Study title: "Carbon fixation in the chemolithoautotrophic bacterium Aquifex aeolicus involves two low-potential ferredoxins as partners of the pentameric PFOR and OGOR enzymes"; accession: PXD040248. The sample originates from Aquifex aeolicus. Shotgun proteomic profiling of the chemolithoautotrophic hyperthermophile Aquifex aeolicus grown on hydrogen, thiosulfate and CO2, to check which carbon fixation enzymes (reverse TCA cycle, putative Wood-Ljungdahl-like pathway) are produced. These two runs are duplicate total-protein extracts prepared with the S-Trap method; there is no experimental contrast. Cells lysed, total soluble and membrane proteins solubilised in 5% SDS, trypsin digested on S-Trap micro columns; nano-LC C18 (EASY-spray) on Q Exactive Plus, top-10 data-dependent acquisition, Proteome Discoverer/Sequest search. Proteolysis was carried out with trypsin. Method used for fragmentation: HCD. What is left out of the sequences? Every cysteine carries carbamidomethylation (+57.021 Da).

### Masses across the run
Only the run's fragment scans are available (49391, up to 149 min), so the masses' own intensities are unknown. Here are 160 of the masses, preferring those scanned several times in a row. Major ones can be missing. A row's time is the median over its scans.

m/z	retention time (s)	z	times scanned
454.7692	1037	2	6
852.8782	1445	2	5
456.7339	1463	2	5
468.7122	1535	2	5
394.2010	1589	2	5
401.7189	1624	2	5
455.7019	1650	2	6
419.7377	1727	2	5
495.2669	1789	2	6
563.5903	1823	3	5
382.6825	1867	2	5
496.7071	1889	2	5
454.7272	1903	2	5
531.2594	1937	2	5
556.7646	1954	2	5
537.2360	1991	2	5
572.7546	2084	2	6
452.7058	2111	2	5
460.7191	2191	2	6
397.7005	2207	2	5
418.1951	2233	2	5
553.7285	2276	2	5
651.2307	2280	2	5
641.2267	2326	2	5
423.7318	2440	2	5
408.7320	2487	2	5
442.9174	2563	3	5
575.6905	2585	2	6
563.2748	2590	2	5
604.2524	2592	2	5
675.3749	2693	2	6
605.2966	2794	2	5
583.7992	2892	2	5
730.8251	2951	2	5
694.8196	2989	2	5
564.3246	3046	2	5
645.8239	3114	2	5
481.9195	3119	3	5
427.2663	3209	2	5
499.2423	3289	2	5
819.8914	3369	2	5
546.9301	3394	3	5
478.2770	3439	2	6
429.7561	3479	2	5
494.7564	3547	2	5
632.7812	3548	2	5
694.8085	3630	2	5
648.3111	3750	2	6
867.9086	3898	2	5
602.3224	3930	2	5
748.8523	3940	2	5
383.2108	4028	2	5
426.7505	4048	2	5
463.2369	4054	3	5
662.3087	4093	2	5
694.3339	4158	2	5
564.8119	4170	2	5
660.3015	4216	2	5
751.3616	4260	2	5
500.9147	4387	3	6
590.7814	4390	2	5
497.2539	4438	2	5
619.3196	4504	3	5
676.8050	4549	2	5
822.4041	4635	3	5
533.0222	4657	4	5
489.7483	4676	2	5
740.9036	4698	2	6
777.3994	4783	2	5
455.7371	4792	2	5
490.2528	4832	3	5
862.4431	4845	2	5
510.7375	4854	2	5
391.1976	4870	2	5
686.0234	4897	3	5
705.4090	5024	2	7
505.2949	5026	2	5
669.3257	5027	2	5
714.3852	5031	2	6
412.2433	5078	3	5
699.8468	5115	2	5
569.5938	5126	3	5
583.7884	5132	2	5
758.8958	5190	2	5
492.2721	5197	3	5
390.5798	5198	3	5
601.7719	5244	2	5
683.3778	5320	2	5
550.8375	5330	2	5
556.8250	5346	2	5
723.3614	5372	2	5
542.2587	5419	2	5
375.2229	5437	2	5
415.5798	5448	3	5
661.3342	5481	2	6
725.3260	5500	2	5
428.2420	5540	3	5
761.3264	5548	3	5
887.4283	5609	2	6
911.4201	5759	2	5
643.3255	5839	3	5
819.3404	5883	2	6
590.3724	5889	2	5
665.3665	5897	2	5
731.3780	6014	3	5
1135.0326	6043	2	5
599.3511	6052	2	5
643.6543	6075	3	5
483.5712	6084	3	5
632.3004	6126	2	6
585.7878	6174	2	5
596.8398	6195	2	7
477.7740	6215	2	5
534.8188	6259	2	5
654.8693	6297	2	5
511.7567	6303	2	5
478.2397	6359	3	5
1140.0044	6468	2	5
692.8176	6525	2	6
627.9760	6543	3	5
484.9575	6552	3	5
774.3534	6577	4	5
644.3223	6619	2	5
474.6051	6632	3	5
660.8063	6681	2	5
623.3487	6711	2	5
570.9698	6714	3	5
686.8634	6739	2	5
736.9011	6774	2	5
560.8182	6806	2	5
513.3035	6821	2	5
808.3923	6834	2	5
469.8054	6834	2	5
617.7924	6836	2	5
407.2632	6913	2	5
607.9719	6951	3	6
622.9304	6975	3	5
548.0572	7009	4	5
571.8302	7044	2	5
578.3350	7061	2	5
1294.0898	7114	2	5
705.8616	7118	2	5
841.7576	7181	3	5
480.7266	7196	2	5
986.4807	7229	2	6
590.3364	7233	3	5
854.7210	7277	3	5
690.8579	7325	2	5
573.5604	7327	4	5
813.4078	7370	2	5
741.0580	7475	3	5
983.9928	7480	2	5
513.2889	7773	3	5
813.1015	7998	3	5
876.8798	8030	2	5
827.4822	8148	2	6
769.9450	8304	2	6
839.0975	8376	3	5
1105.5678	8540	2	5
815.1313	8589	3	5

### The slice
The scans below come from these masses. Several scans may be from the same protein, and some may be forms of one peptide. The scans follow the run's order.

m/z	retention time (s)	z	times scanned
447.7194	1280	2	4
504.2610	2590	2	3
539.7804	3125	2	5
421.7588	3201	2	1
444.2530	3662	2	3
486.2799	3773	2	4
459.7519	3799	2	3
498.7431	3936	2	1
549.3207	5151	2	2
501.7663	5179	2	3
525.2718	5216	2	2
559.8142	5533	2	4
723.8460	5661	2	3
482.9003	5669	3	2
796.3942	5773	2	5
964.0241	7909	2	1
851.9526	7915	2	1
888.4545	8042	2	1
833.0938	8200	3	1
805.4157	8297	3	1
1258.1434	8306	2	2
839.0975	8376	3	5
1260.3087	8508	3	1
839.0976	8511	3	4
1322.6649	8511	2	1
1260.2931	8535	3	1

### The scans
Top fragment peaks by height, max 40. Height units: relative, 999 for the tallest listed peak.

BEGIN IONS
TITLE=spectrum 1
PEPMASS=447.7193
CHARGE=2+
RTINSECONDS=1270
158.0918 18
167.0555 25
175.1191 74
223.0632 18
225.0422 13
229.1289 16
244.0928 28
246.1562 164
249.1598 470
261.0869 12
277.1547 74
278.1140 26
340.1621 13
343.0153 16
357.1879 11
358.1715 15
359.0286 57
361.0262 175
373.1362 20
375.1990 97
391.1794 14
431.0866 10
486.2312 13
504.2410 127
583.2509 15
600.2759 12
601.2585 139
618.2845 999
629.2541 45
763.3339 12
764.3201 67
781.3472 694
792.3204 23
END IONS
Suggested sequence: IYNEEAR - 99%
What each peak is: 158.0918: y1-NH3, 175.1191: y1, 229.1289: y2-NH3, 244.0928: internal-NE, 246.1562: y2, 249.1598: a2, 277.1547: b2, 278.1140: internal-YN, 357.1879: y3-H2O, 358.1715: y3-NH3, 373.1362: internal-NEE, 375.1990: y3, 391.1794: y6^2, 486.2312: y4-H2O, 504.2410: y4, 600.2759: y5-H2O, 601.2585: y5-NH3, 618.2845: y5, 763.3339: y6-H2O, 764.3201: y6-NH3, 781.3472: y6

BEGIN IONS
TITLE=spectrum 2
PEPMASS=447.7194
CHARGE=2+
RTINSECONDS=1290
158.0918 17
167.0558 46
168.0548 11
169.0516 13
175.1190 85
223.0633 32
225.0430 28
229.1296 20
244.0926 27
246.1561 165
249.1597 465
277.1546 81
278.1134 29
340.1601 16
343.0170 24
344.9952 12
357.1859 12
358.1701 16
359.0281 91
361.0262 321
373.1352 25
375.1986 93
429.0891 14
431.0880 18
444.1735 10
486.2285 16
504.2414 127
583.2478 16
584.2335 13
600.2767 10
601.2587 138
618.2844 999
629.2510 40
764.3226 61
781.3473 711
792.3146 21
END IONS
Same precursor as scan 1 and at about the same time. Recurring here: scan 1's b2, y1, y2, y3, y4, y5 and y6.
Suggested sequence: IYNEEAR - 99%
What each peak is: 158.0918: y1-NH3, 175.1190: y1, 229.1296: y2-NH3, 244.0926: internal-NE, 246.1561: y2, 249.1597: a2, 277.1546: b2, 278.1134: internal-YN, 357.1859: y3-H2O, 358.1701: y3-NH3, 373.1352: internal-NEE, 375.1986: y3, 444.1735: internal-NEEA, 486.2285: y4-H2O, 504.2414: y4, 600.2767: y5-H2O, 601.2587: y5-NH3, 618.2844: y5, 764.3226: y6-NH3, 781.3473: y6

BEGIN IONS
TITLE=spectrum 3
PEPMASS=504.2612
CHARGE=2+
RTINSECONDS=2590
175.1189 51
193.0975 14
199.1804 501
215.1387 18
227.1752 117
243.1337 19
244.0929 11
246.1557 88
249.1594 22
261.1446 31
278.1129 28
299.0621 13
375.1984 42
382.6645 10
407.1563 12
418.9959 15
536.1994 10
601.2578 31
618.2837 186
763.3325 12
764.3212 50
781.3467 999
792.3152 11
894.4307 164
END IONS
Compared with scan 2, this peptide measures about 113.08 Da heavier. Shared peaks include scan 2's y1, y2, y3, y5 and y6.
Suggested sequence: IIYNEEAR - 99%
What each peak is: 175.1189: y1, 199.1804: a2, 227.1752: b2, 244.0929: internal-NE, 246.1557: y2, 278.1129: internal-YN, 375.1984: y3, 382.6645: y6-NH3^2, 407.1563: internal-YNE, 536.1994: internal-YNEE, 601.2578: y5-NH3, 618.2837: y5, 763.3325: y6-H2O, 764.3212: y6-NH3, 781.3467: y6, 894.4307: y7

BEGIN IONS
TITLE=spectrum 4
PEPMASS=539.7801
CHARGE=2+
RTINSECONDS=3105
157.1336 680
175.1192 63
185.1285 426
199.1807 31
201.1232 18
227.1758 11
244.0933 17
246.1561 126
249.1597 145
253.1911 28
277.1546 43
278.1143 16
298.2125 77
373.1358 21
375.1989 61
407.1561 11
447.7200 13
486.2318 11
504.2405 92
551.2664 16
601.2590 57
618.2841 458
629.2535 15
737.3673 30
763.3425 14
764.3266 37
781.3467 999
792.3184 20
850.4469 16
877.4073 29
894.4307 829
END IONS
Relative to scan 3, the neutral mass is about 71.04 Da heavier. Shared peaks include that scan's y1, y2, y3, y5, y6 and y7. Shifted by that mass: that scan's b2 to 298.2125 (b3 here).
Suggested sequence: AIIYNEEAR - 99%
What each peak is: 157.1336: a2, 175.1192: y1, 185.1285: b2, 199.1807: internal-II-CO, 227.1758: internal-II, 244.0933: internal-NE, 246.1561: y2, 249.1597: internal-IY-CO, 277.1546: internal-IY, 278.1143: internal-YN, 298.2125: b3, 373.1358: internal-NEE, 375.1989: y3, 407.1561: internal-YNE, 447.7200: y7^2, 486.2318: y4-H2O, 504.2405: y4, 601.2590: y5-NH3, 618.2841: y5, 763.3425: y6-H2O, 764.3266: y6-NH3, 781.3467: y6, 877.4073: y7-NH3, 894.4307: y7

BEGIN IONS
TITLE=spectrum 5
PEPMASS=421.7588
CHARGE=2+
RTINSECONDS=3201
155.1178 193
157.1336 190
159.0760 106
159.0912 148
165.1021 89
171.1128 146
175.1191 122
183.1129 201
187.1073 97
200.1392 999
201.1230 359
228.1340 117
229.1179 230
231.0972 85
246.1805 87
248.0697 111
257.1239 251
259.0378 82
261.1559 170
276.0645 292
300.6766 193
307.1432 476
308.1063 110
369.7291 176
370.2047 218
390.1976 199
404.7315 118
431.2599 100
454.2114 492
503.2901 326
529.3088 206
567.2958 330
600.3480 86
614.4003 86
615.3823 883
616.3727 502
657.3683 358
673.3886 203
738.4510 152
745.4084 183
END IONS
Suggested sequence: none found

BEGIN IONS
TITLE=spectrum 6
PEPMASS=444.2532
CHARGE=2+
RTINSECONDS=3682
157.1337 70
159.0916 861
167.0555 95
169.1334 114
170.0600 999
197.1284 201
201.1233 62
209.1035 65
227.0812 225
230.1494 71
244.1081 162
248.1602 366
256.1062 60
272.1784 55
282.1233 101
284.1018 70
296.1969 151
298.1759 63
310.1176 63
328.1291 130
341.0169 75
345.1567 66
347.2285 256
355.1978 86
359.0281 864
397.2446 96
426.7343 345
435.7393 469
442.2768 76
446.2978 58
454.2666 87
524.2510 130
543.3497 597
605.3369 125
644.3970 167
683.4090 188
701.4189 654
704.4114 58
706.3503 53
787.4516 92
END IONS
Suggested sequence: WGTPVVTK - 99%
What each peak is: 159.0916: imm. W, 169.1334: internal-PV-CO, 197.1284: internal-PV, 201.1233: internal-VT, 230.1494: y2-H2O, 244.1081: b2, 248.1602: y2, 272.1784: y5^2, 296.1969: internal-PVV, 298.1759: internal-TPV, 345.1567: b3, 347.2285: y3, 355.1978: internal-GTPV, 397.2446: internal-TPVV, 435.7393: prec-NH3^2, 446.2978: y4, 543.3497: y5, 644.3970: y6, 683.4090: y7-H2O, 701.4189: y7

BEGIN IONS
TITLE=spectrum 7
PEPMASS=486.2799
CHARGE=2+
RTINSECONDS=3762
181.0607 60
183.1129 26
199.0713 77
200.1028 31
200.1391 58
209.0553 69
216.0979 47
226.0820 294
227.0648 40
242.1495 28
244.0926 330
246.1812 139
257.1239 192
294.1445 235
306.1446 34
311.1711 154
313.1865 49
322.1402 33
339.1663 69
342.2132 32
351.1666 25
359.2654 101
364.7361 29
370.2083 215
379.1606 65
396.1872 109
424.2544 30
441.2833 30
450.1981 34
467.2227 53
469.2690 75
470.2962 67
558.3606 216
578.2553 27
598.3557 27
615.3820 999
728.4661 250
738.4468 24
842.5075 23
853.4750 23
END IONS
Suggested sequence: ENIGAQLVK - 99%
What each peak is: 200.1028: internal-AQ, 216.0979: a2, 226.0820: b2-H2O, 227.0648: b2-NH3, 242.1495: internal-QL, 244.0926: b2, 246.1812: y2, 257.1239: internal-GAQ, 313.1865: internal-AQL, 339.1663: b3-H2O, 359.2654: y3, 364.7361: y7^2, 370.2083: internal-IGAQ, 396.1872: b4-H2O, 467.2227: b5-H2O, 470.2962: y4-NH3, 558.3606: y5, 598.3557: y6-NH3, 615.3820: y6, 728.4661: y7, 842.5075: y8

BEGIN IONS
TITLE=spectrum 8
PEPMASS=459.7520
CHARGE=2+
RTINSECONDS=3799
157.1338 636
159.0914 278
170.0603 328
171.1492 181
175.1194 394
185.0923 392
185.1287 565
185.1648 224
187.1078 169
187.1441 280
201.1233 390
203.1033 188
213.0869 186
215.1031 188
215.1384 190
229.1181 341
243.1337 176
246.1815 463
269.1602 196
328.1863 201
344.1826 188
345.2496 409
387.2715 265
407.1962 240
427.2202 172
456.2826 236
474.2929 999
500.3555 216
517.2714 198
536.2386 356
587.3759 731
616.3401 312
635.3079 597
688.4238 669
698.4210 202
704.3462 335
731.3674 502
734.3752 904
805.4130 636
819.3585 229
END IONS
Suggested sequence: LAVVEMEK - 99%
What each peak is: 157.1338: a2, 185.1287: b2, 328.1863: internal-VVE, 407.1962: y3, 536.2386: y4, 635.3079: y5, 734.3752: y6, 805.4130: y7

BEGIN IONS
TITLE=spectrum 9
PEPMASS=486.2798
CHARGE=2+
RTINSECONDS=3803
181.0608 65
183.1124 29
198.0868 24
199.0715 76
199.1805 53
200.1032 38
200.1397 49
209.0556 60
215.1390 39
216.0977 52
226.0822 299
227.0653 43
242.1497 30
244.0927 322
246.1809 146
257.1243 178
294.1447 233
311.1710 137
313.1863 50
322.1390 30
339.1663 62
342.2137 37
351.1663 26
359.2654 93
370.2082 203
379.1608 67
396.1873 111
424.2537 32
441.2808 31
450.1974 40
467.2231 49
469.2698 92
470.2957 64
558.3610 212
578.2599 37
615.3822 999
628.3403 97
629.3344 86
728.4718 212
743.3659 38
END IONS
Same precursor as scan 7. Shared peaks include scan 7's b2, y2, y3, y5, y6 and y7.
Suggested sequence: ENIGAQLVK - 99%
What each peak is: 200.1032: internal-AQ, 216.0977: a2, 226.0822: b2-H2O, 227.0653: b2-NH3, 242.1497: internal-QL, 244.0927: b2, 246.1809: y2, 257.1243: internal-GAQ, 313.1863: internal-AQL, 339.1663: b3-H2O, 359.2654: y3, 370.2082: internal-IGAQ, 396.1873: b4-H2O, 467.2231: b5-H2O, 470.2957: y4-NH3, 558.3610: y5, 615.3822: y6, 728.4718: y7

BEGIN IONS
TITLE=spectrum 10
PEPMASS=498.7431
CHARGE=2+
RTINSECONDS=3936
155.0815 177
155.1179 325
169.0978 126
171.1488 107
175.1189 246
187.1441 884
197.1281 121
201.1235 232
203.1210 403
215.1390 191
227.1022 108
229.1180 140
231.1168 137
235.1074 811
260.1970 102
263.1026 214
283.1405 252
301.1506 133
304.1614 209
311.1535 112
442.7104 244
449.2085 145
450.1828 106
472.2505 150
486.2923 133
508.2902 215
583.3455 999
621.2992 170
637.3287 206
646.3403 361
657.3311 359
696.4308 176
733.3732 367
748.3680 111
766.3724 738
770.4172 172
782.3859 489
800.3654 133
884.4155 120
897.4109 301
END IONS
Suggested sequence: VMEEYGLR - 99%
What each peak is: 175.1189: y1, 203.1210: a2, 231.1168: b2, 449.2085: y7^2, 508.2902: y4, 637.3287: y5, 748.3680: y6-H2O, 766.3724: y6, 897.4109: y7

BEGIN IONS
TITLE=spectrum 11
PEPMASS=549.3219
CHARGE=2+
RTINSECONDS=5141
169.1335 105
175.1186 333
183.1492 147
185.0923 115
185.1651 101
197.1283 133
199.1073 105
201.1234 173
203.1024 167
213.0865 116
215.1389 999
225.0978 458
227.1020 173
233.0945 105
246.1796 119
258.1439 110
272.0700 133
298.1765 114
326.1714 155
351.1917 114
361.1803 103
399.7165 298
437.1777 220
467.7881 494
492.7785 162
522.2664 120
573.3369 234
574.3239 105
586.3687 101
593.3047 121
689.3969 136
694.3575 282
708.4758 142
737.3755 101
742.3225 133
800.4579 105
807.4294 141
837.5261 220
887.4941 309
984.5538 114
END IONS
Suggested sequence: LPSNIVLADR - 99%
What each peak is: 175.1186: y1, 183.1492: a2, 298.1765: b3, 361.1803: y3, 492.7785: y9^2, 573.3369: y5, 800.4579: y7, 887.4941: y8, 984.5538: y9

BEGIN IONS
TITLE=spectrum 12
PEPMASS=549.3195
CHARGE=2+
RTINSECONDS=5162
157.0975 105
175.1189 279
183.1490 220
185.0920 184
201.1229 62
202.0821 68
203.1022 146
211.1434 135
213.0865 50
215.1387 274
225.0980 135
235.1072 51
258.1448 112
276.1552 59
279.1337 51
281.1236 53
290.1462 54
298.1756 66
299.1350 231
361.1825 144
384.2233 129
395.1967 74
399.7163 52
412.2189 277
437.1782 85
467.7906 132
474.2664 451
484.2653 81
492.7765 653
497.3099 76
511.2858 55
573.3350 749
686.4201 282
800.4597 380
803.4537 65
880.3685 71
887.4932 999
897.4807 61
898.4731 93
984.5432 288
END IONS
The same precursor as scan 11 and at about the same time. Shared peaks include scan 11's b3, y1, y3, y5, y7, y8, y9 and y9^2.
Suggested sequence: LPSNIVLADR - 99%
What each peak is: 157.0975: internal-PS-CO, 175.1189: y1, 183.1490: a2, 185.0920: internal-PS, 202.0821: internal-SN, 211.1434: b2, 281.1236: internal-PSN-H2O, 290.1462: y2, 298.1756: b3, 299.1350: internal-PSN, 361.1825: y3, 384.2233: a4, 412.2189: b4, 474.2664: y4, 484.2653: y9-NH3^2, 492.7765: y9^2, 511.2858: internal-PSNIV, 573.3350: y5, 686.4201: y6, 800.4597: y7, 887.4932: y8, 984.5432: y9

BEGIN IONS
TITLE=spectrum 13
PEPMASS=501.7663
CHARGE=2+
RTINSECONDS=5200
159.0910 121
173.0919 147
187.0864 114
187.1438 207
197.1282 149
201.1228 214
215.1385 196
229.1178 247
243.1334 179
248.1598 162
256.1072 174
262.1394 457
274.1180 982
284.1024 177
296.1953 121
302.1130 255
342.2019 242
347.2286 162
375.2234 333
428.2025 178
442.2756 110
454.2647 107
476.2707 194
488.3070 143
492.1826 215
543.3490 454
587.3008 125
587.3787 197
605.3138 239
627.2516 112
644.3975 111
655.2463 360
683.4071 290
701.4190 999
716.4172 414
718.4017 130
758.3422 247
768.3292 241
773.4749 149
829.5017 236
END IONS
Compared with scan 6, the neutral mass is about 115.03 Da heavier. Recurring here: scan 6's y2, y3, y5, y6 and y7.
Suggested sequence: N[+0.9840]WGTPVVTK - 98%
What each peak is: 159.0910: imm. W, 197.1282: internal-PV, 201.1228: internal-VT, 215.1385: y4-NH3^2, 248.1598: y2, 274.1180: a2, 284.1024: b2-H2O, 296.1953: internal-PVV, 302.1130: b2, 347.2286: y3, 543.3490: y5, 644.3975: y6, 683.4071: y7-H2O, 701.4190: y7

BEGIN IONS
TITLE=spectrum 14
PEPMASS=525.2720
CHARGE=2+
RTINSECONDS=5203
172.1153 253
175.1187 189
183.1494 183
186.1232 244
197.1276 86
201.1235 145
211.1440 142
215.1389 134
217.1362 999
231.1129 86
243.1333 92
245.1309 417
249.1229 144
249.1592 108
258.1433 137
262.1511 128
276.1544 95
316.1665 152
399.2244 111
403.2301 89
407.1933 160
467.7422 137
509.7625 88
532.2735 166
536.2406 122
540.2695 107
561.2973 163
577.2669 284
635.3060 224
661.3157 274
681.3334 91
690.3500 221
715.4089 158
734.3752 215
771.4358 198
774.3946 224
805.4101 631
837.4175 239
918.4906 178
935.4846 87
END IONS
Against scan 8, this peptide measures about 131.04 Da heavier. Shared peaks include scan 8's y3, y4, y5, y6 and y7. Moved by the same mass: scan 8's b2 to 316.1665 (b3 here).
Suggested sequence: MLAVVEMEK - 99%
What each peak is: 217.1362: a2, 245.1309: b2, 258.1433: y2-H2O, 276.1544: y2, 316.1665: b3, 399.2244: internal-AVVE, 407.1933: y3, 536.2406: y4, 635.3060: y5, 734.3752: y6, 774.3946: b7, 805.4101: y7, 918.4906: y8

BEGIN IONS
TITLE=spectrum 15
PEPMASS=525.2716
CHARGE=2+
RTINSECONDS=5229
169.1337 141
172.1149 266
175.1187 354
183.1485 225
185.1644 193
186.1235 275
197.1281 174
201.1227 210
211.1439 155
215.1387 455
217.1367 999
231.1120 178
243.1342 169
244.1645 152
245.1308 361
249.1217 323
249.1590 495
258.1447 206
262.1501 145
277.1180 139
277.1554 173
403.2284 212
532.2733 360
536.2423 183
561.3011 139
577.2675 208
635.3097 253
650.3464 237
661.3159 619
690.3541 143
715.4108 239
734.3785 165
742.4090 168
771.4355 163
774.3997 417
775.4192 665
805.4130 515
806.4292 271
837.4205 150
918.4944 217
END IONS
The same precursor as scan 14 and at about the same time. Recurring here: that scan's b2, b7, y4, y5, y6, y7 and y8.
Suggested sequence: MLAVVEMEK - 99%
What each peak is: 217.1367: a2, 245.1308: b2, 258.1447: y2-H2O, 536.2423: y4, 635.3097: y5, 734.3785: y6, 774.3997: b7, 805.4130: y7, 918.4944: y8

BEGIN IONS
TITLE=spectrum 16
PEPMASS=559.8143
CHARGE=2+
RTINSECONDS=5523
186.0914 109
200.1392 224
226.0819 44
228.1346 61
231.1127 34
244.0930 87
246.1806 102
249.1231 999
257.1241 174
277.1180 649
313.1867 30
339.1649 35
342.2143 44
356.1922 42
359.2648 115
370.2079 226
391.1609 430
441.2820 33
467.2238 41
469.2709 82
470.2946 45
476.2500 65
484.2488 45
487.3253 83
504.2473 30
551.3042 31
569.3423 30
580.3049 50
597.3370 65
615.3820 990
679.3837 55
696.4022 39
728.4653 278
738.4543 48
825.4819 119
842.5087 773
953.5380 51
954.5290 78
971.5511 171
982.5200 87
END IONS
Relative to scan 7, the neutral mass is about 147.07 Da heavier. Recurring here: that scan's y2, y3, y6, y7 and y8. Moved by the same mass: scan 7's b2 to 391.1609 (b3 here).
Suggested sequence: FENIGAQLVK - 99%
What each peak is: 200.1392: internal-NI-CO, 226.0819: internal-EN-H2O, 228.1346: internal-NI, 244.0930: internal-EN, 246.1806: y2, 249.1231: a2, 257.1241: internal-GAQ, 277.1180: b2, 313.1867: internal-AQL, 356.1922: internal-NIGA, 359.2648: y3, 370.2079: internal-IGAQ, 391.1609: b3, 470.2946: y4-NH3, 476.2500: a4, 487.3253: y4, 504.2473: b4, 551.3042: prec-NH3^2, 615.3820: y6, 728.4653: y7, 825.4819: y8-NH3, 842.5087: y8, 953.5380: y9-H2O, 954.5290: y9-NH3, 971.5511: y9

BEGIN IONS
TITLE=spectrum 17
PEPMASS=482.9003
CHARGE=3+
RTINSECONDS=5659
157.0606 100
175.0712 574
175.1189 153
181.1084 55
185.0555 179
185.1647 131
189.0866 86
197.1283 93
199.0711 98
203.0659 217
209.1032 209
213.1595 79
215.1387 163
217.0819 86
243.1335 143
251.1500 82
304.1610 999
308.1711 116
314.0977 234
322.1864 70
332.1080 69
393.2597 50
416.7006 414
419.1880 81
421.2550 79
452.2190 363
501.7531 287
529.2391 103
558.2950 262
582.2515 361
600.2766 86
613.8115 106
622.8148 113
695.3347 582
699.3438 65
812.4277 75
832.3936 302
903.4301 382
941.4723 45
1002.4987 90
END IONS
Suggested sequence: DSELVAHLYDER - 99%
What each peak is: 175.0712: a2, 175.1189: y1, 181.1084: internal-AH-CO, 185.0555: b2-H2O, 185.1647: internal-LV-CO, 189.0866: internal-SE-CO, 199.0711: internal-SE-H2O, 203.0659: b2, 209.1032: internal-AH, 213.1595: internal-LV, 215.1387: internal-EL-CO, 217.0819: internal-SE, 243.1335: internal-EL, 251.1500: internal-HL, 304.1610: y2, 308.1711: internal-VAH, 314.0977: b3-H2O, 322.1864: internal-AHL, 332.1080: b3, 416.7006: y6^2, 419.1880: y3, 421.2550: internal-LVAH, 452.2190: y7^2, 501.7531: y8^2, 529.2391: internal-HLYD, 558.2950: y9^2, 582.2515: y4, 613.8115: y10-H2O^2, 622.8148: y10^2, 695.3347: y5, 832.3936: y6, 903.4301: y7, 1002.4987: y8

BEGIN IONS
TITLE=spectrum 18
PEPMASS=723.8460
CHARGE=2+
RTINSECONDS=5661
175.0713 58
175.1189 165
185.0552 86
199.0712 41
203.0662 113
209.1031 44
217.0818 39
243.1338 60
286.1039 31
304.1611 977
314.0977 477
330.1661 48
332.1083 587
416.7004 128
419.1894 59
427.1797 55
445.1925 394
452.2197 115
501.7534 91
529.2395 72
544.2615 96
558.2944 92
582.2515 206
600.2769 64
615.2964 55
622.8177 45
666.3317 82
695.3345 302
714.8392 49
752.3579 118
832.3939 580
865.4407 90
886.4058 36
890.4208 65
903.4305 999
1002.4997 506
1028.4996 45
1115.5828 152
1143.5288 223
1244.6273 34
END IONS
Same neutral mass as scan 17, at another charge and at about the same time. Shared peaks include scan 17's y6, y6^2, y7, y7^2, y8, y8^2, y9^2 and y10^2.
Suggested sequence: DSELVAHLYDER - 99%
What each peak is: 175.0713: a2, 175.1189: y1, 185.0552: b2-H2O, 199.0712: internal-SE-H2O, 203.0662: b2, 209.1031: internal-AH, 217.0818: internal-SE, 243.1338: internal-EL, 304.1611: y2, 314.0977: b3-H2O, 330.1661: internal-SEL, 332.1083: b3, 416.7004: y6^2, 419.1894: y3, 427.1797: b4-H2O, 445.1925: b4, 452.2197: y7^2, 501.7534: y8^2, 529.2395: internal-HLYD, 544.2615: b5, 558.2944: y9^2, 582.2515: y4, 615.2964: b6, 622.8177: y10^2, 666.3317: y11^2, 695.3345: y5, 714.8392: prec-H2O^2, 752.3579: b7, 832.3939: y6, 865.4407: b8, 886.4058: y7-NH3, 903.4305: y7, 1002.4997: y8, 1028.4996: b9, 1115.5828: y9, 1143.5288: b10, 1244.6273: y10

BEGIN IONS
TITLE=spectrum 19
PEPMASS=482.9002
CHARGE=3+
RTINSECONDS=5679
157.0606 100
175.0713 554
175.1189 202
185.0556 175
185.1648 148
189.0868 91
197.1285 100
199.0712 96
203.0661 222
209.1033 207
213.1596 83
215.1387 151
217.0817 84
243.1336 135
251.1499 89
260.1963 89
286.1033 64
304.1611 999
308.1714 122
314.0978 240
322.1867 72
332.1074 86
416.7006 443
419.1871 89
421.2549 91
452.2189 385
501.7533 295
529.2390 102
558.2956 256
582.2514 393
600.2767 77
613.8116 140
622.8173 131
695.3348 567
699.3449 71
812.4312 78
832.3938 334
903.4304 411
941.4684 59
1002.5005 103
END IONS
Same precursor as scan 17 and at about the same time. Recurring here: that scan's y6, y6^2, y7, y7^2, y8, y8^2, y9^2 and y10^2.
Suggested sequence: DSELVAHLYDER - 99%
What each peak is: 175.0713: a2, 175.1189: y1, 185.0556: b2-H2O, 185.1648: internal-LV-CO, 189.0868: internal-SE-CO, 199.0712: internal-SE-H2O, 203.0661: b2, 209.1033: internal-AH, 213.1596: internal-LV, 215.1387: internal-EL-CO, 217.0817: internal-SE, 243.1336: internal-EL, 251.1499: internal-HL, 304.1611: y2, 308.1714: internal-VAH, 314.0978: b3-H2O, 322.1867: internal-AHL, 332.1074: b3, 416.7006: y6^2, 419.1871: y3, 421.2549: internal-LVAH, 452.2189: y7^2, 501.7533: y8^2, 529.2390: internal-HLYD, 558.2956: y9^2, 582.2514: y4, 613.8116: y10-H2O^2, 622.8173: y10^2, 695.3348: y5, 832.3938: y6, 903.4304: y7, 1002.5005: y8

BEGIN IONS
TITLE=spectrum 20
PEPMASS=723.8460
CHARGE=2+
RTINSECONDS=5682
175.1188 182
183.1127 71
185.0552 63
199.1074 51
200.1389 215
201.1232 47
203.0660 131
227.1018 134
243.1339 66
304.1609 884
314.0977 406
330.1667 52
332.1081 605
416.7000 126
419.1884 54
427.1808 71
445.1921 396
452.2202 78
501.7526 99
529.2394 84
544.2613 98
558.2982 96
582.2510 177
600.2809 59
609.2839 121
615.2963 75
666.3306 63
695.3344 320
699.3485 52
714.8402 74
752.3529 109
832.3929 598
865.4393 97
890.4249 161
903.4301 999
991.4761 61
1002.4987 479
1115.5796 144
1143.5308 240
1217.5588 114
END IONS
The same precursor as scan 18 and at about the same time. The peaks in common include scan 18's y6^2, y7, y7^2, y8, y8^2, y9, y9^2 and y11^2.
Suggested sequence: DSELVAHLYDER - 99%
What each peak is: 175.1188: y1, 185.0552: b2-H2O, 203.0660: b2, 243.1339: internal-EL, 304.1609: y2, 314.0977: b3-H2O, 330.1667: internal-SEL, 332.1081: b3, 416.7000: y6^2, 419.1884: y3, 427.1808: b4-H2O, 445.1921: b4, 452.2202: y7^2, 501.7526: y8^2, 529.2394: internal-HLYD, 544.2613: b5, 558.2982: y9^2, 582.2510: y4, 615.2963: b6, 666.3306: y11^2, 695.3344: y5, 714.8402: prec-H2O^2, 752.3529: b7, 832.3929: y6, 865.4393: b8, 903.4301: y7, 1002.4987: y8, 1115.5796: y9, 1143.5308: b10

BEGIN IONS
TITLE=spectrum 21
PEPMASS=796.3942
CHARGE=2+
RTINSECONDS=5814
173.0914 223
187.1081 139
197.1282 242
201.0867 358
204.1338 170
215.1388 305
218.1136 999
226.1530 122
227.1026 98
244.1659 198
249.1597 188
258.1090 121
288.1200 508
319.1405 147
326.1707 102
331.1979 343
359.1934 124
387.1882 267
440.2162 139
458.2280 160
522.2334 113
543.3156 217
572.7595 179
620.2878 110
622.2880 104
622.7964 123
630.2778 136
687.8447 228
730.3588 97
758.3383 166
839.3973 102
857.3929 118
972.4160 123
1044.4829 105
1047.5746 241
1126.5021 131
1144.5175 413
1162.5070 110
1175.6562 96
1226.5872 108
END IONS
Suggested sequence: TADVAGDGTTTATVLAQ - 99%
What each peak is: 173.0914: b2, 201.0867: y2-NH3, 218.1136: y2, 288.1200: b3, 331.1979: y3, 359.1934: a4, 387.1882: b4, 440.2162: b5-H2O, 458.2280: b5, 630.2778: b7, 972.4160: b11-H2O, 1144.5175: b13-H2O, 1162.5070: b13

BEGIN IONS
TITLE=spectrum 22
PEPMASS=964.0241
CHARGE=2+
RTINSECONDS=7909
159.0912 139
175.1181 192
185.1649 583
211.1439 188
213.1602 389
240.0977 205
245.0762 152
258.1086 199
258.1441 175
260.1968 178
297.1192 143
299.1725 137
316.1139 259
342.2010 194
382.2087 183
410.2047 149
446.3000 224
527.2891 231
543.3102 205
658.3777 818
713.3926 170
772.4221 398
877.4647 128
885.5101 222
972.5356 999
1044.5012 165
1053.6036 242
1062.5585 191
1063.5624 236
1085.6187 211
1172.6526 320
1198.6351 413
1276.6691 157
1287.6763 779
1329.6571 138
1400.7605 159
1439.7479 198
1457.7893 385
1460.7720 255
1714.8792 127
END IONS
Suggested sequence: LVEQGIDSISLNPDSVLK - 99%
What each peak is: 185.1649: a2, 213.1602: b2, 240.0977: internal-EQ-H2O, 258.1086: internal-EQ, 260.1968: y2, 299.1725: internal-QGI, 342.2010: b3, 446.3000: y4, 527.2891: b5, 543.3102: y10^2, 658.3777: y6, 772.4221: y7, 885.5101: y8, 972.5356: y9, 1085.6187: y10, 1172.6526: y11, 1287.6763: y12, 1400.7605: y13, 1457.7893: y14, 1714.8792: y16

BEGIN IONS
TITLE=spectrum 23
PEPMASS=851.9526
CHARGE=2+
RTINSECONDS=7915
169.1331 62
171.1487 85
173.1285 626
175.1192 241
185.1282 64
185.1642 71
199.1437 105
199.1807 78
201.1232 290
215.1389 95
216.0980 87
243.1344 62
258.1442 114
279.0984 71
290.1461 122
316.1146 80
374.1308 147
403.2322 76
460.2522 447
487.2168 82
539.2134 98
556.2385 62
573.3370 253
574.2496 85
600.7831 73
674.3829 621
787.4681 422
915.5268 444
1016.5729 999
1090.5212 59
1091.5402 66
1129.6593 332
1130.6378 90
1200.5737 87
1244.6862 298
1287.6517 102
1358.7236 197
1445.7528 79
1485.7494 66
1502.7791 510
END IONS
Suggested sequence: SIGSNDLTQLTLGLDR - 99%
What each peak is: 173.1285: a2, 175.1192: y1, 201.1232: b2, 215.1389: internal-LT, 258.1442: b3, 290.1461: y2, 374.1308: internal-GSND, 403.2322: y3, 460.2522: y4, 556.2385: b6-H2O, 573.3370: y5, 574.2496: b6, 674.3829: y6, 787.4681: y7, 915.5268: y8, 1016.5729: y9, 1129.6593: y10, 1244.6862: y11, 1358.7236: y12, 1445.7528: y13, 1485.7494: y14-NH3, 1502.7791: y14

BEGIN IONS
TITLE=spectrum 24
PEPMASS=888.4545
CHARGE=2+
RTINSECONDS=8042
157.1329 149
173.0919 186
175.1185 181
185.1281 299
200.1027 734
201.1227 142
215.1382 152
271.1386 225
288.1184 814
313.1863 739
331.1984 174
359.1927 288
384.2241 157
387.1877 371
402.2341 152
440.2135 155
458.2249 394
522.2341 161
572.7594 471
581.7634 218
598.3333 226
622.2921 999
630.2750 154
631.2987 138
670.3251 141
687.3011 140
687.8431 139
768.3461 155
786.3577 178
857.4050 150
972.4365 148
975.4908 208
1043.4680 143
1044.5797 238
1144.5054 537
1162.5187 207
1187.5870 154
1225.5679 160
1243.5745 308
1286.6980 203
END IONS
Relative to scan 21, the neutral mass is about 184.12 Da heavier. The peaks in common include scan 21's b2, b3, b4, b5, b7 and b13. Moved by the same mass: that scan's y2 to 402.2341 (y4 here).
Suggested sequence: TADVAGDGTTTATVLAQAI - 99%
What each peak is: 173.0919: b2, 185.1281: y2-H2O, 271.1386: internal-AQA, 288.1184: b3, 313.1863: y3-H2O, 331.1984: y3, 359.1927: a4, 384.2241: y4-H2O, 387.1877: b4, 402.2341: y4, 440.2135: b5-H2O, 458.2249: b5, 630.2750: b7, 687.3011: b8, 972.4365: b11-H2O, 1043.4680: b12-H2O, 1144.5054: b13-H2O, 1162.5187: b13, 1243.5745: b14-H2O

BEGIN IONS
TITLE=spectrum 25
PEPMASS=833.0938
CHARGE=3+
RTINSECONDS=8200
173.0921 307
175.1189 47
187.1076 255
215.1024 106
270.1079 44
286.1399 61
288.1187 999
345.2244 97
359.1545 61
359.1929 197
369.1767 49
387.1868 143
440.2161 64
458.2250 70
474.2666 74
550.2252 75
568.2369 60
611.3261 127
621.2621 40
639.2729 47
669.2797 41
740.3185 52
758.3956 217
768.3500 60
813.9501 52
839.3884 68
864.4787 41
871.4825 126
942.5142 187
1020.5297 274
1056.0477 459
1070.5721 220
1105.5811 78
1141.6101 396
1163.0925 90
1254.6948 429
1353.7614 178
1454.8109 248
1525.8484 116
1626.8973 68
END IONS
Relative to scan 24, the neutral mass is about 721.37 Da heavier. The peaks in common include scan 24's b2, b3, b4 and b5.
Suggested sequence: TADVAGD[-18.0106]GTTTATVLAQAIFHEGLR - 75%; TADVAGDGT[-18.0106]TTATVLAQAIFHEGLR - 10%
The fragments leave the site open.
What each peak is, assuming the first: 173.0921: b2, 175.1189: y1, 187.1076: internal-DV-CO, 215.1024: internal-DV, 270.1079: b3-H2O, 286.1399: internal-ADV, 288.1187: b3, 345.2244: y3, 359.1929: a4, 369.1767: b4-H2O, 387.1868: b4, 440.2161: b5-H2O, 458.2250: b5, 474.2666: y4, 611.3261: y5, 669.2797: b8, 758.3956: y6, 813.9501: y15^2, 864.4787: y16^2, 871.4825: y7, 942.5142: y8, 1020.5297: y20^2, 1056.0477: y21^2, 1070.5721: y9, 1105.5811: y22^2, 1141.6101: y10, 1163.0925: y23^2, 1254.6948: y11, 1353.7614: y12, 1454.8109: y13, 1525.8484: y14, 1626.8973: y15

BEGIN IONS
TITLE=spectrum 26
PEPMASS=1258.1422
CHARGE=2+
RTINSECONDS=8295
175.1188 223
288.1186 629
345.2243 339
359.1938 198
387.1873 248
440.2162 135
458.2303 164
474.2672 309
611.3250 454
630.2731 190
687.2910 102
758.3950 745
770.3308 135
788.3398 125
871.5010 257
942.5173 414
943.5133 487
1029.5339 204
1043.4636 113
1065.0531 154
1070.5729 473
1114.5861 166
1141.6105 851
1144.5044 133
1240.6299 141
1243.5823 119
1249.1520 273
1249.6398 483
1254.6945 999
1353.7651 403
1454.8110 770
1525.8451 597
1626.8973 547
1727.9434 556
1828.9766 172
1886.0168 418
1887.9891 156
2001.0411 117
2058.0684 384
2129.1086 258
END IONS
Against scan 24, the neutral mass is about 739.38 Da heavier. The peaks in common include that scan's b3, b4, b7 and b8. Moved by the same mass: scan 24's y3 to 1070.5729 (y9 here), y4 to 1141.6105 (y10 here).
Suggested sequence: TADVAGDGTTTATVLAQAIFHEGLR - 99%
What each peak is: 175.1188: y1, 288.1186: b3, 345.2243: y3, 359.1938: a4, 387.1873: b4, 440.2162: b5-H2O, 474.2672: y4, 611.3250: y5, 630.2731: b7, 687.2910: b8, 758.3950: y6, 770.3308: b9-H2O, 788.3398: b9, 942.5173: y8, 943.5133: y18^2, 1029.5339: y20^2, 1043.4636: b12-H2O, 1065.0531: y21^2, 1070.5729: y9, 1114.5861: y22^2, 1141.6105: y10, 1144.5044: b13-H2O, 1243.5823: b14-H2O, 1249.6398: prec-NH3^2, 1254.6945: y11, 1353.7651: y12, 1454.8110: y13, 1525.8451: y14, 1626.8973: y15, 1727.9434: y16, 1828.9766: y17, 1886.0168: y18, 2001.0411: y19, 2058.0684: y20, 2129.1086: y21

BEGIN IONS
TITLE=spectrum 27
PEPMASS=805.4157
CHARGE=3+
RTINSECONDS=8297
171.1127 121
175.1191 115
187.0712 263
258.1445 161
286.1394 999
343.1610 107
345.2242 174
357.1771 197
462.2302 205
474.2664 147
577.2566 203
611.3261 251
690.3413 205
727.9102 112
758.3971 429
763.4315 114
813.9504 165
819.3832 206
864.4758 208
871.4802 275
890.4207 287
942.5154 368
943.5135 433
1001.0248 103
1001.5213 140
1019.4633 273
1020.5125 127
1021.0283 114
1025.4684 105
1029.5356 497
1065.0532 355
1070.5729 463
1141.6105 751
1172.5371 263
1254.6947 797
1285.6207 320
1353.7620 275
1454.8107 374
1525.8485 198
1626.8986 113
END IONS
Compared with scan 26, the neutral mass is about 101.04 Da lighter. The peaks in common include that scan's y11, y12, y13, y14, y15, y18^2, y20^2 and y21^2. Moved by the same mass: scan 26's b3 to 187.0712 (b2 here), b4 to 286.1394 (b3 here).
Suggested sequence: ADVAGDGTTTATVLAQAIFHEGLR - 99%
What each peak is: 171.1127: internal-VA, 175.1191: y1, 187.0712: b2, 258.1445: a3, 286.1394: b3, 343.1610: internal-DVAG, 345.2242: y3, 357.1771: b4, 474.2664: y4, 611.3261: y5, 727.9102: y13^2, 758.3971: y6, 763.4315: y14^2, 813.9504: y15^2, 864.4758: y16^2, 871.4802: y7, 942.5154: y8, 943.5135: y18^2, 1001.0248: y19^2, 1001.5213: y19^2 M+1, 1021.0283: y20-NH3^2, 1029.5356: y20^2, 1065.0532: y21^2, 1070.5729: y9, 1141.6105: y10, 1254.6947: y11, 1353.7620: y12, 1454.8107: y13, 1525.8485: y14, 1626.8986: y15

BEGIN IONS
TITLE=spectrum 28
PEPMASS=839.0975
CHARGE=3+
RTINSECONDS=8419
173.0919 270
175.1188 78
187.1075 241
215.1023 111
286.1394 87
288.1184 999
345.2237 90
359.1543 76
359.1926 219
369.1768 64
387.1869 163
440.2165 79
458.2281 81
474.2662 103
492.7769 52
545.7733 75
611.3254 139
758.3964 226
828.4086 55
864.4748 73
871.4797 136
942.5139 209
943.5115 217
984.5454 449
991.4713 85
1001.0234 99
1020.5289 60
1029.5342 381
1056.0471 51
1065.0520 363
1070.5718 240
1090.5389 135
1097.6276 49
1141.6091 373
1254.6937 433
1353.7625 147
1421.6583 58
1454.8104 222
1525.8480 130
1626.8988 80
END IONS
The same neutral mass as scan 26, in a different charge state, but 2 min later. Recurring here: that scan's y11, y12, y13, y14, y15, y18^2, y20^2 and y21^2.
Suggested sequence: TADVAGDGTTTATVLAQAIFHEGLR - 99%
What each peak is: 173.0919: b2, 175.1188: y1, 187.1075: internal-DV-CO, 215.1023: internal-DV, 286.1394: internal-ADV, 288.1184: b3, 345.2237: y3, 359.1926: a4, 369.1768: b4-H2O, 387.1869: b4, 440.2165: b5-H2O, 458.2281: b5, 474.2662: y4, 611.3254: y5, 758.3964: y6, 864.4748: y16^2, 871.4797: y7, 942.5139: y8, 943.5115: y18^2, 1001.0234: y19^2, 1020.5289: y20-H2O^2, 1029.5342: y20^2, 1056.0471: y21-H2O^2, 1065.0520: y21^2, 1070.5718: y9, 1141.6091: y10, 1254.6937: y11, 1353.7625: y12, 1454.8104: y13, 1525.8480: y14, 1626.8988: y15

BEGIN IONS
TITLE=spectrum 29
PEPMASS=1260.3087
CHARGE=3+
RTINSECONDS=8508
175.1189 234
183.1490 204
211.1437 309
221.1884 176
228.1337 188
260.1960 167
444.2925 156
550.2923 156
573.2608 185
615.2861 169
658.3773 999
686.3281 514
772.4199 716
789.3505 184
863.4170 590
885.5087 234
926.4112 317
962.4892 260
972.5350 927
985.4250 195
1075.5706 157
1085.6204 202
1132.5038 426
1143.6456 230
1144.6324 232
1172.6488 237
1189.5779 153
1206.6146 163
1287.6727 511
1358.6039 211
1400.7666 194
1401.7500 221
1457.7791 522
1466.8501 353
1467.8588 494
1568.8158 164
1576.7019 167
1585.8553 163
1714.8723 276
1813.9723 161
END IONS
Suggested sequence: VGICGQAPSDFPEFAQFLVEQGIDSISLNPDSVLK with an M+1 precursor - 90%
What each peak is: 228.1337: internal-LN, 260.1960: y2, 615.2861: b6, 658.3773: y6, 686.3281: b7, 772.4199: y7, 885.5087: y8, 972.5350: y9, 985.4250: b10, 1085.6204: y10, 1132.5038: b11, 1172.6488: y11, 1287.6727: y12, 1358.6039: b13, 1400.7666: y13, 1457.7791: y14, 1568.8158: y15-NH3, 1576.7019: b15, 1585.8553: y15, 1714.8723: y16, 1813.9723: y17

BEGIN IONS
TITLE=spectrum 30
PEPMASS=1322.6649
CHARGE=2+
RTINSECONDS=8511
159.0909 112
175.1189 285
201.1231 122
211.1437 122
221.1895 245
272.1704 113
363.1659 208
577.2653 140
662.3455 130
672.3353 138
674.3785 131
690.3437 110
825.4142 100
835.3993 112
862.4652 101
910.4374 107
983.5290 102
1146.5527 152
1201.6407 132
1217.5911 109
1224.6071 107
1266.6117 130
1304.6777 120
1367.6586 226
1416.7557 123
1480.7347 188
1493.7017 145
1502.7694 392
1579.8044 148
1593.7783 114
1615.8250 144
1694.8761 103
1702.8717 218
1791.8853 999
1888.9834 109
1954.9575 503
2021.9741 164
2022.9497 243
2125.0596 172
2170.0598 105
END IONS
Compared with scan 23, this peptide measures about 941.42 Da heavier. Shared peaks include scan 23's y1, y6 and y14.
Suggested sequence: YAQIFDGFSIGSNDLTQLTLGLDR - 90%
What each peak is: 175.1189: y1, 363.1659: b3, 674.3785: y6, 1502.7694: y14, 1615.8250: y15, 1702.8717: y16, 1888.9834: y18-H2O, 2021.9741: y19
Probable co-eluting peptide: GELGYGIYPDVITNLELEQMFSR/2 at m/z 1322.65, with 690.3437: b7, 910.4374: y7, 1266.6117: y10, 1367.6586: y11, 1480.7347: y12, 1579.8044: y13, 1791.8853: y15, 2125.0596: y18

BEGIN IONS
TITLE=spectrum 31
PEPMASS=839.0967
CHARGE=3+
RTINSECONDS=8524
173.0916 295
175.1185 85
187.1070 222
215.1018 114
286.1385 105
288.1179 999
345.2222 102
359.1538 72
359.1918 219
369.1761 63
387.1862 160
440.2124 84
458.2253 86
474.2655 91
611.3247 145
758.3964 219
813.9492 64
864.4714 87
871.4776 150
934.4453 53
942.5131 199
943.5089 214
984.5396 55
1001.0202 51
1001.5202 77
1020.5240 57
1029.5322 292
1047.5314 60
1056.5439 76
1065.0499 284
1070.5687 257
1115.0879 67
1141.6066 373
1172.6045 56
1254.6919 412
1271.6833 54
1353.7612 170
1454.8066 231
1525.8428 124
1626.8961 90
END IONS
The same neutral mass as scan 26, in a different charge state, but 4 min later. The peaks in common include that scan's y11, y12, y13, y14, y15, y18^2, y20^2 and y21^2.
Suggested sequence: TADVAGDGTTTATVLAQAIFHEGLR - 99%
What each peak is: 173.0916: b2, 175.1185: y1, 187.1070: internal-DV-CO, 215.1018: internal-DV, 286.1385: internal-ADV, 288.1179: b3, 345.2222: y3, 359.1918: a4, 369.1761: b4-H2O, 387.1862: b4, 440.2124: b5-H2O, 458.2253: b5, 474.2655: y4, 611.3247: y5, 758.3964: y6, 813.9492: y15^2, 864.4714: y16^2, 871.4776: y7, 942.5131: y8, 943.5089: y18^2, 1001.0202: y19^2, 1001.5202: y19^2 M+1, 1020.5240: y20-H2O^2, 1029.5322: y20^2, 1056.5439: y21-NH3^2, 1065.0499: y21^2, 1070.5687: y9, 1141.6066: y10, 1254.6919: y11, 1353.7612: y12, 1454.8066: y13, 1525.8428: y14, 1626.8961: y15

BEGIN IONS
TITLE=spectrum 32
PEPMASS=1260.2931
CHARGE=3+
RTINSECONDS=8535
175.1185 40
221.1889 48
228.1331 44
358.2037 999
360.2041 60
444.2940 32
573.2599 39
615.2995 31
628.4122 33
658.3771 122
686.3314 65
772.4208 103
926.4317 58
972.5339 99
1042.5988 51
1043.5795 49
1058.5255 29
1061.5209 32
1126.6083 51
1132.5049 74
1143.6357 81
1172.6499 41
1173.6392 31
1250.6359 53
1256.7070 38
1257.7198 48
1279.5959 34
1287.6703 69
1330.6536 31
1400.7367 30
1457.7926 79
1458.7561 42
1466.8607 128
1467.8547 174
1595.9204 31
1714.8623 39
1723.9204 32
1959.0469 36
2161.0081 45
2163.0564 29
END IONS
Suggested sequence: VGICGQAPSDFPEFAQFLVEQGIDSISLNPDSVLK with an M+1 precursor - 90%
What each peak is: 615.2995: b6, 658.3771: y6, 686.3314: b7, 772.4208: y7, 972.5339: y9, 1132.5049: b11, 1172.6499: y11, 1287.6703: y12, 1400.7367: y13, 1457.7926: y14, 1714.8623: y16

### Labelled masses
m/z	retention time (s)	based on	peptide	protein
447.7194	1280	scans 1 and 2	IYNEEAR	groEL
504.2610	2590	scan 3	IIYNEEAR	groEL
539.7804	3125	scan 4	AIIYNEEAR	groEL
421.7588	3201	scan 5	unknown	-
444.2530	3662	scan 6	WGTPVVTK	groEL
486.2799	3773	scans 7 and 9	ENIGAQLVK	groEL
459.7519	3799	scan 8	LAVVEMEK	ppsA
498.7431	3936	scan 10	VMEEYGLR	ppsA
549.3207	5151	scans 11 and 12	LPSNIVLADR	ppsA
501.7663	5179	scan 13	N[+0.9840]WGTPVVTK	groEL
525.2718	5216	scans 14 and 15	MLAVVEMEK	ppsA
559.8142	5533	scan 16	FENIGAQLVK	groEL
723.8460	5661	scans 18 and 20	DSELVAHLYDER	ppsA
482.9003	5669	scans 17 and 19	DSELVAHLYDER	ppsA
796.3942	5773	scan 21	TADVAGDGTTTATVLAQ	groEL
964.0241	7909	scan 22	LVEQGIDSISLNPDSVLK	ppsA
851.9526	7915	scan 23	SIGSNDLTQLTLGLDR	ppsA
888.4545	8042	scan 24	TADVAGDGTTTATVLAQAI	groEL
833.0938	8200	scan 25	TADVAGD[-18.0106]GTTTATVLAQAIFHEGLR (site uncertain)	groEL
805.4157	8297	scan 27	ADVAGDGTTTATVLAQAIFHEGLR	groEL
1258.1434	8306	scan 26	TADVAGDGTTTATVLAQAIFHEGLR	groEL
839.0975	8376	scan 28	TADVAGDGTTTATVLAQAIFHEGLR	groEL
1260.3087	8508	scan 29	VGICGQAPSDFPEFAQFLVEQGIDSISLNPDSVLK with an M+1 precursor	ppsA
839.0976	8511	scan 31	TADVAGDGTTTATVLAQAIFHEGLR	groEL
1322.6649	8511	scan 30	YAQIFDGFSIGSNDLTQLTLGLDR	ppsA
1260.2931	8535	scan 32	VGICGQAPSDFPEFAQFLVEQGIDSISLNPDSVLK with an M+1 precursor	ppsA

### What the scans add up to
- Scans 1, 2, 3, 4, 6, 7, 9, 13, 16, 21, 24, 25, 26, 27, 28 and 31: 11 peptides of Chaperonin GroEL (groEL, O67943). These scans cover residues 5-13, 43-51, 66-75 and 81-105 of its 545 residues.
- Scans 8, 10, 11, 12, 14, 15, 17, 18, 19, 20, 22, 23, 29, 30 and 32: 9 peptides of Phosphoenolpyruvate synthase (ppsA, O67899). These scans cover residues 718-725, 739-784, 806-840 and 842-850 of its 856 residues.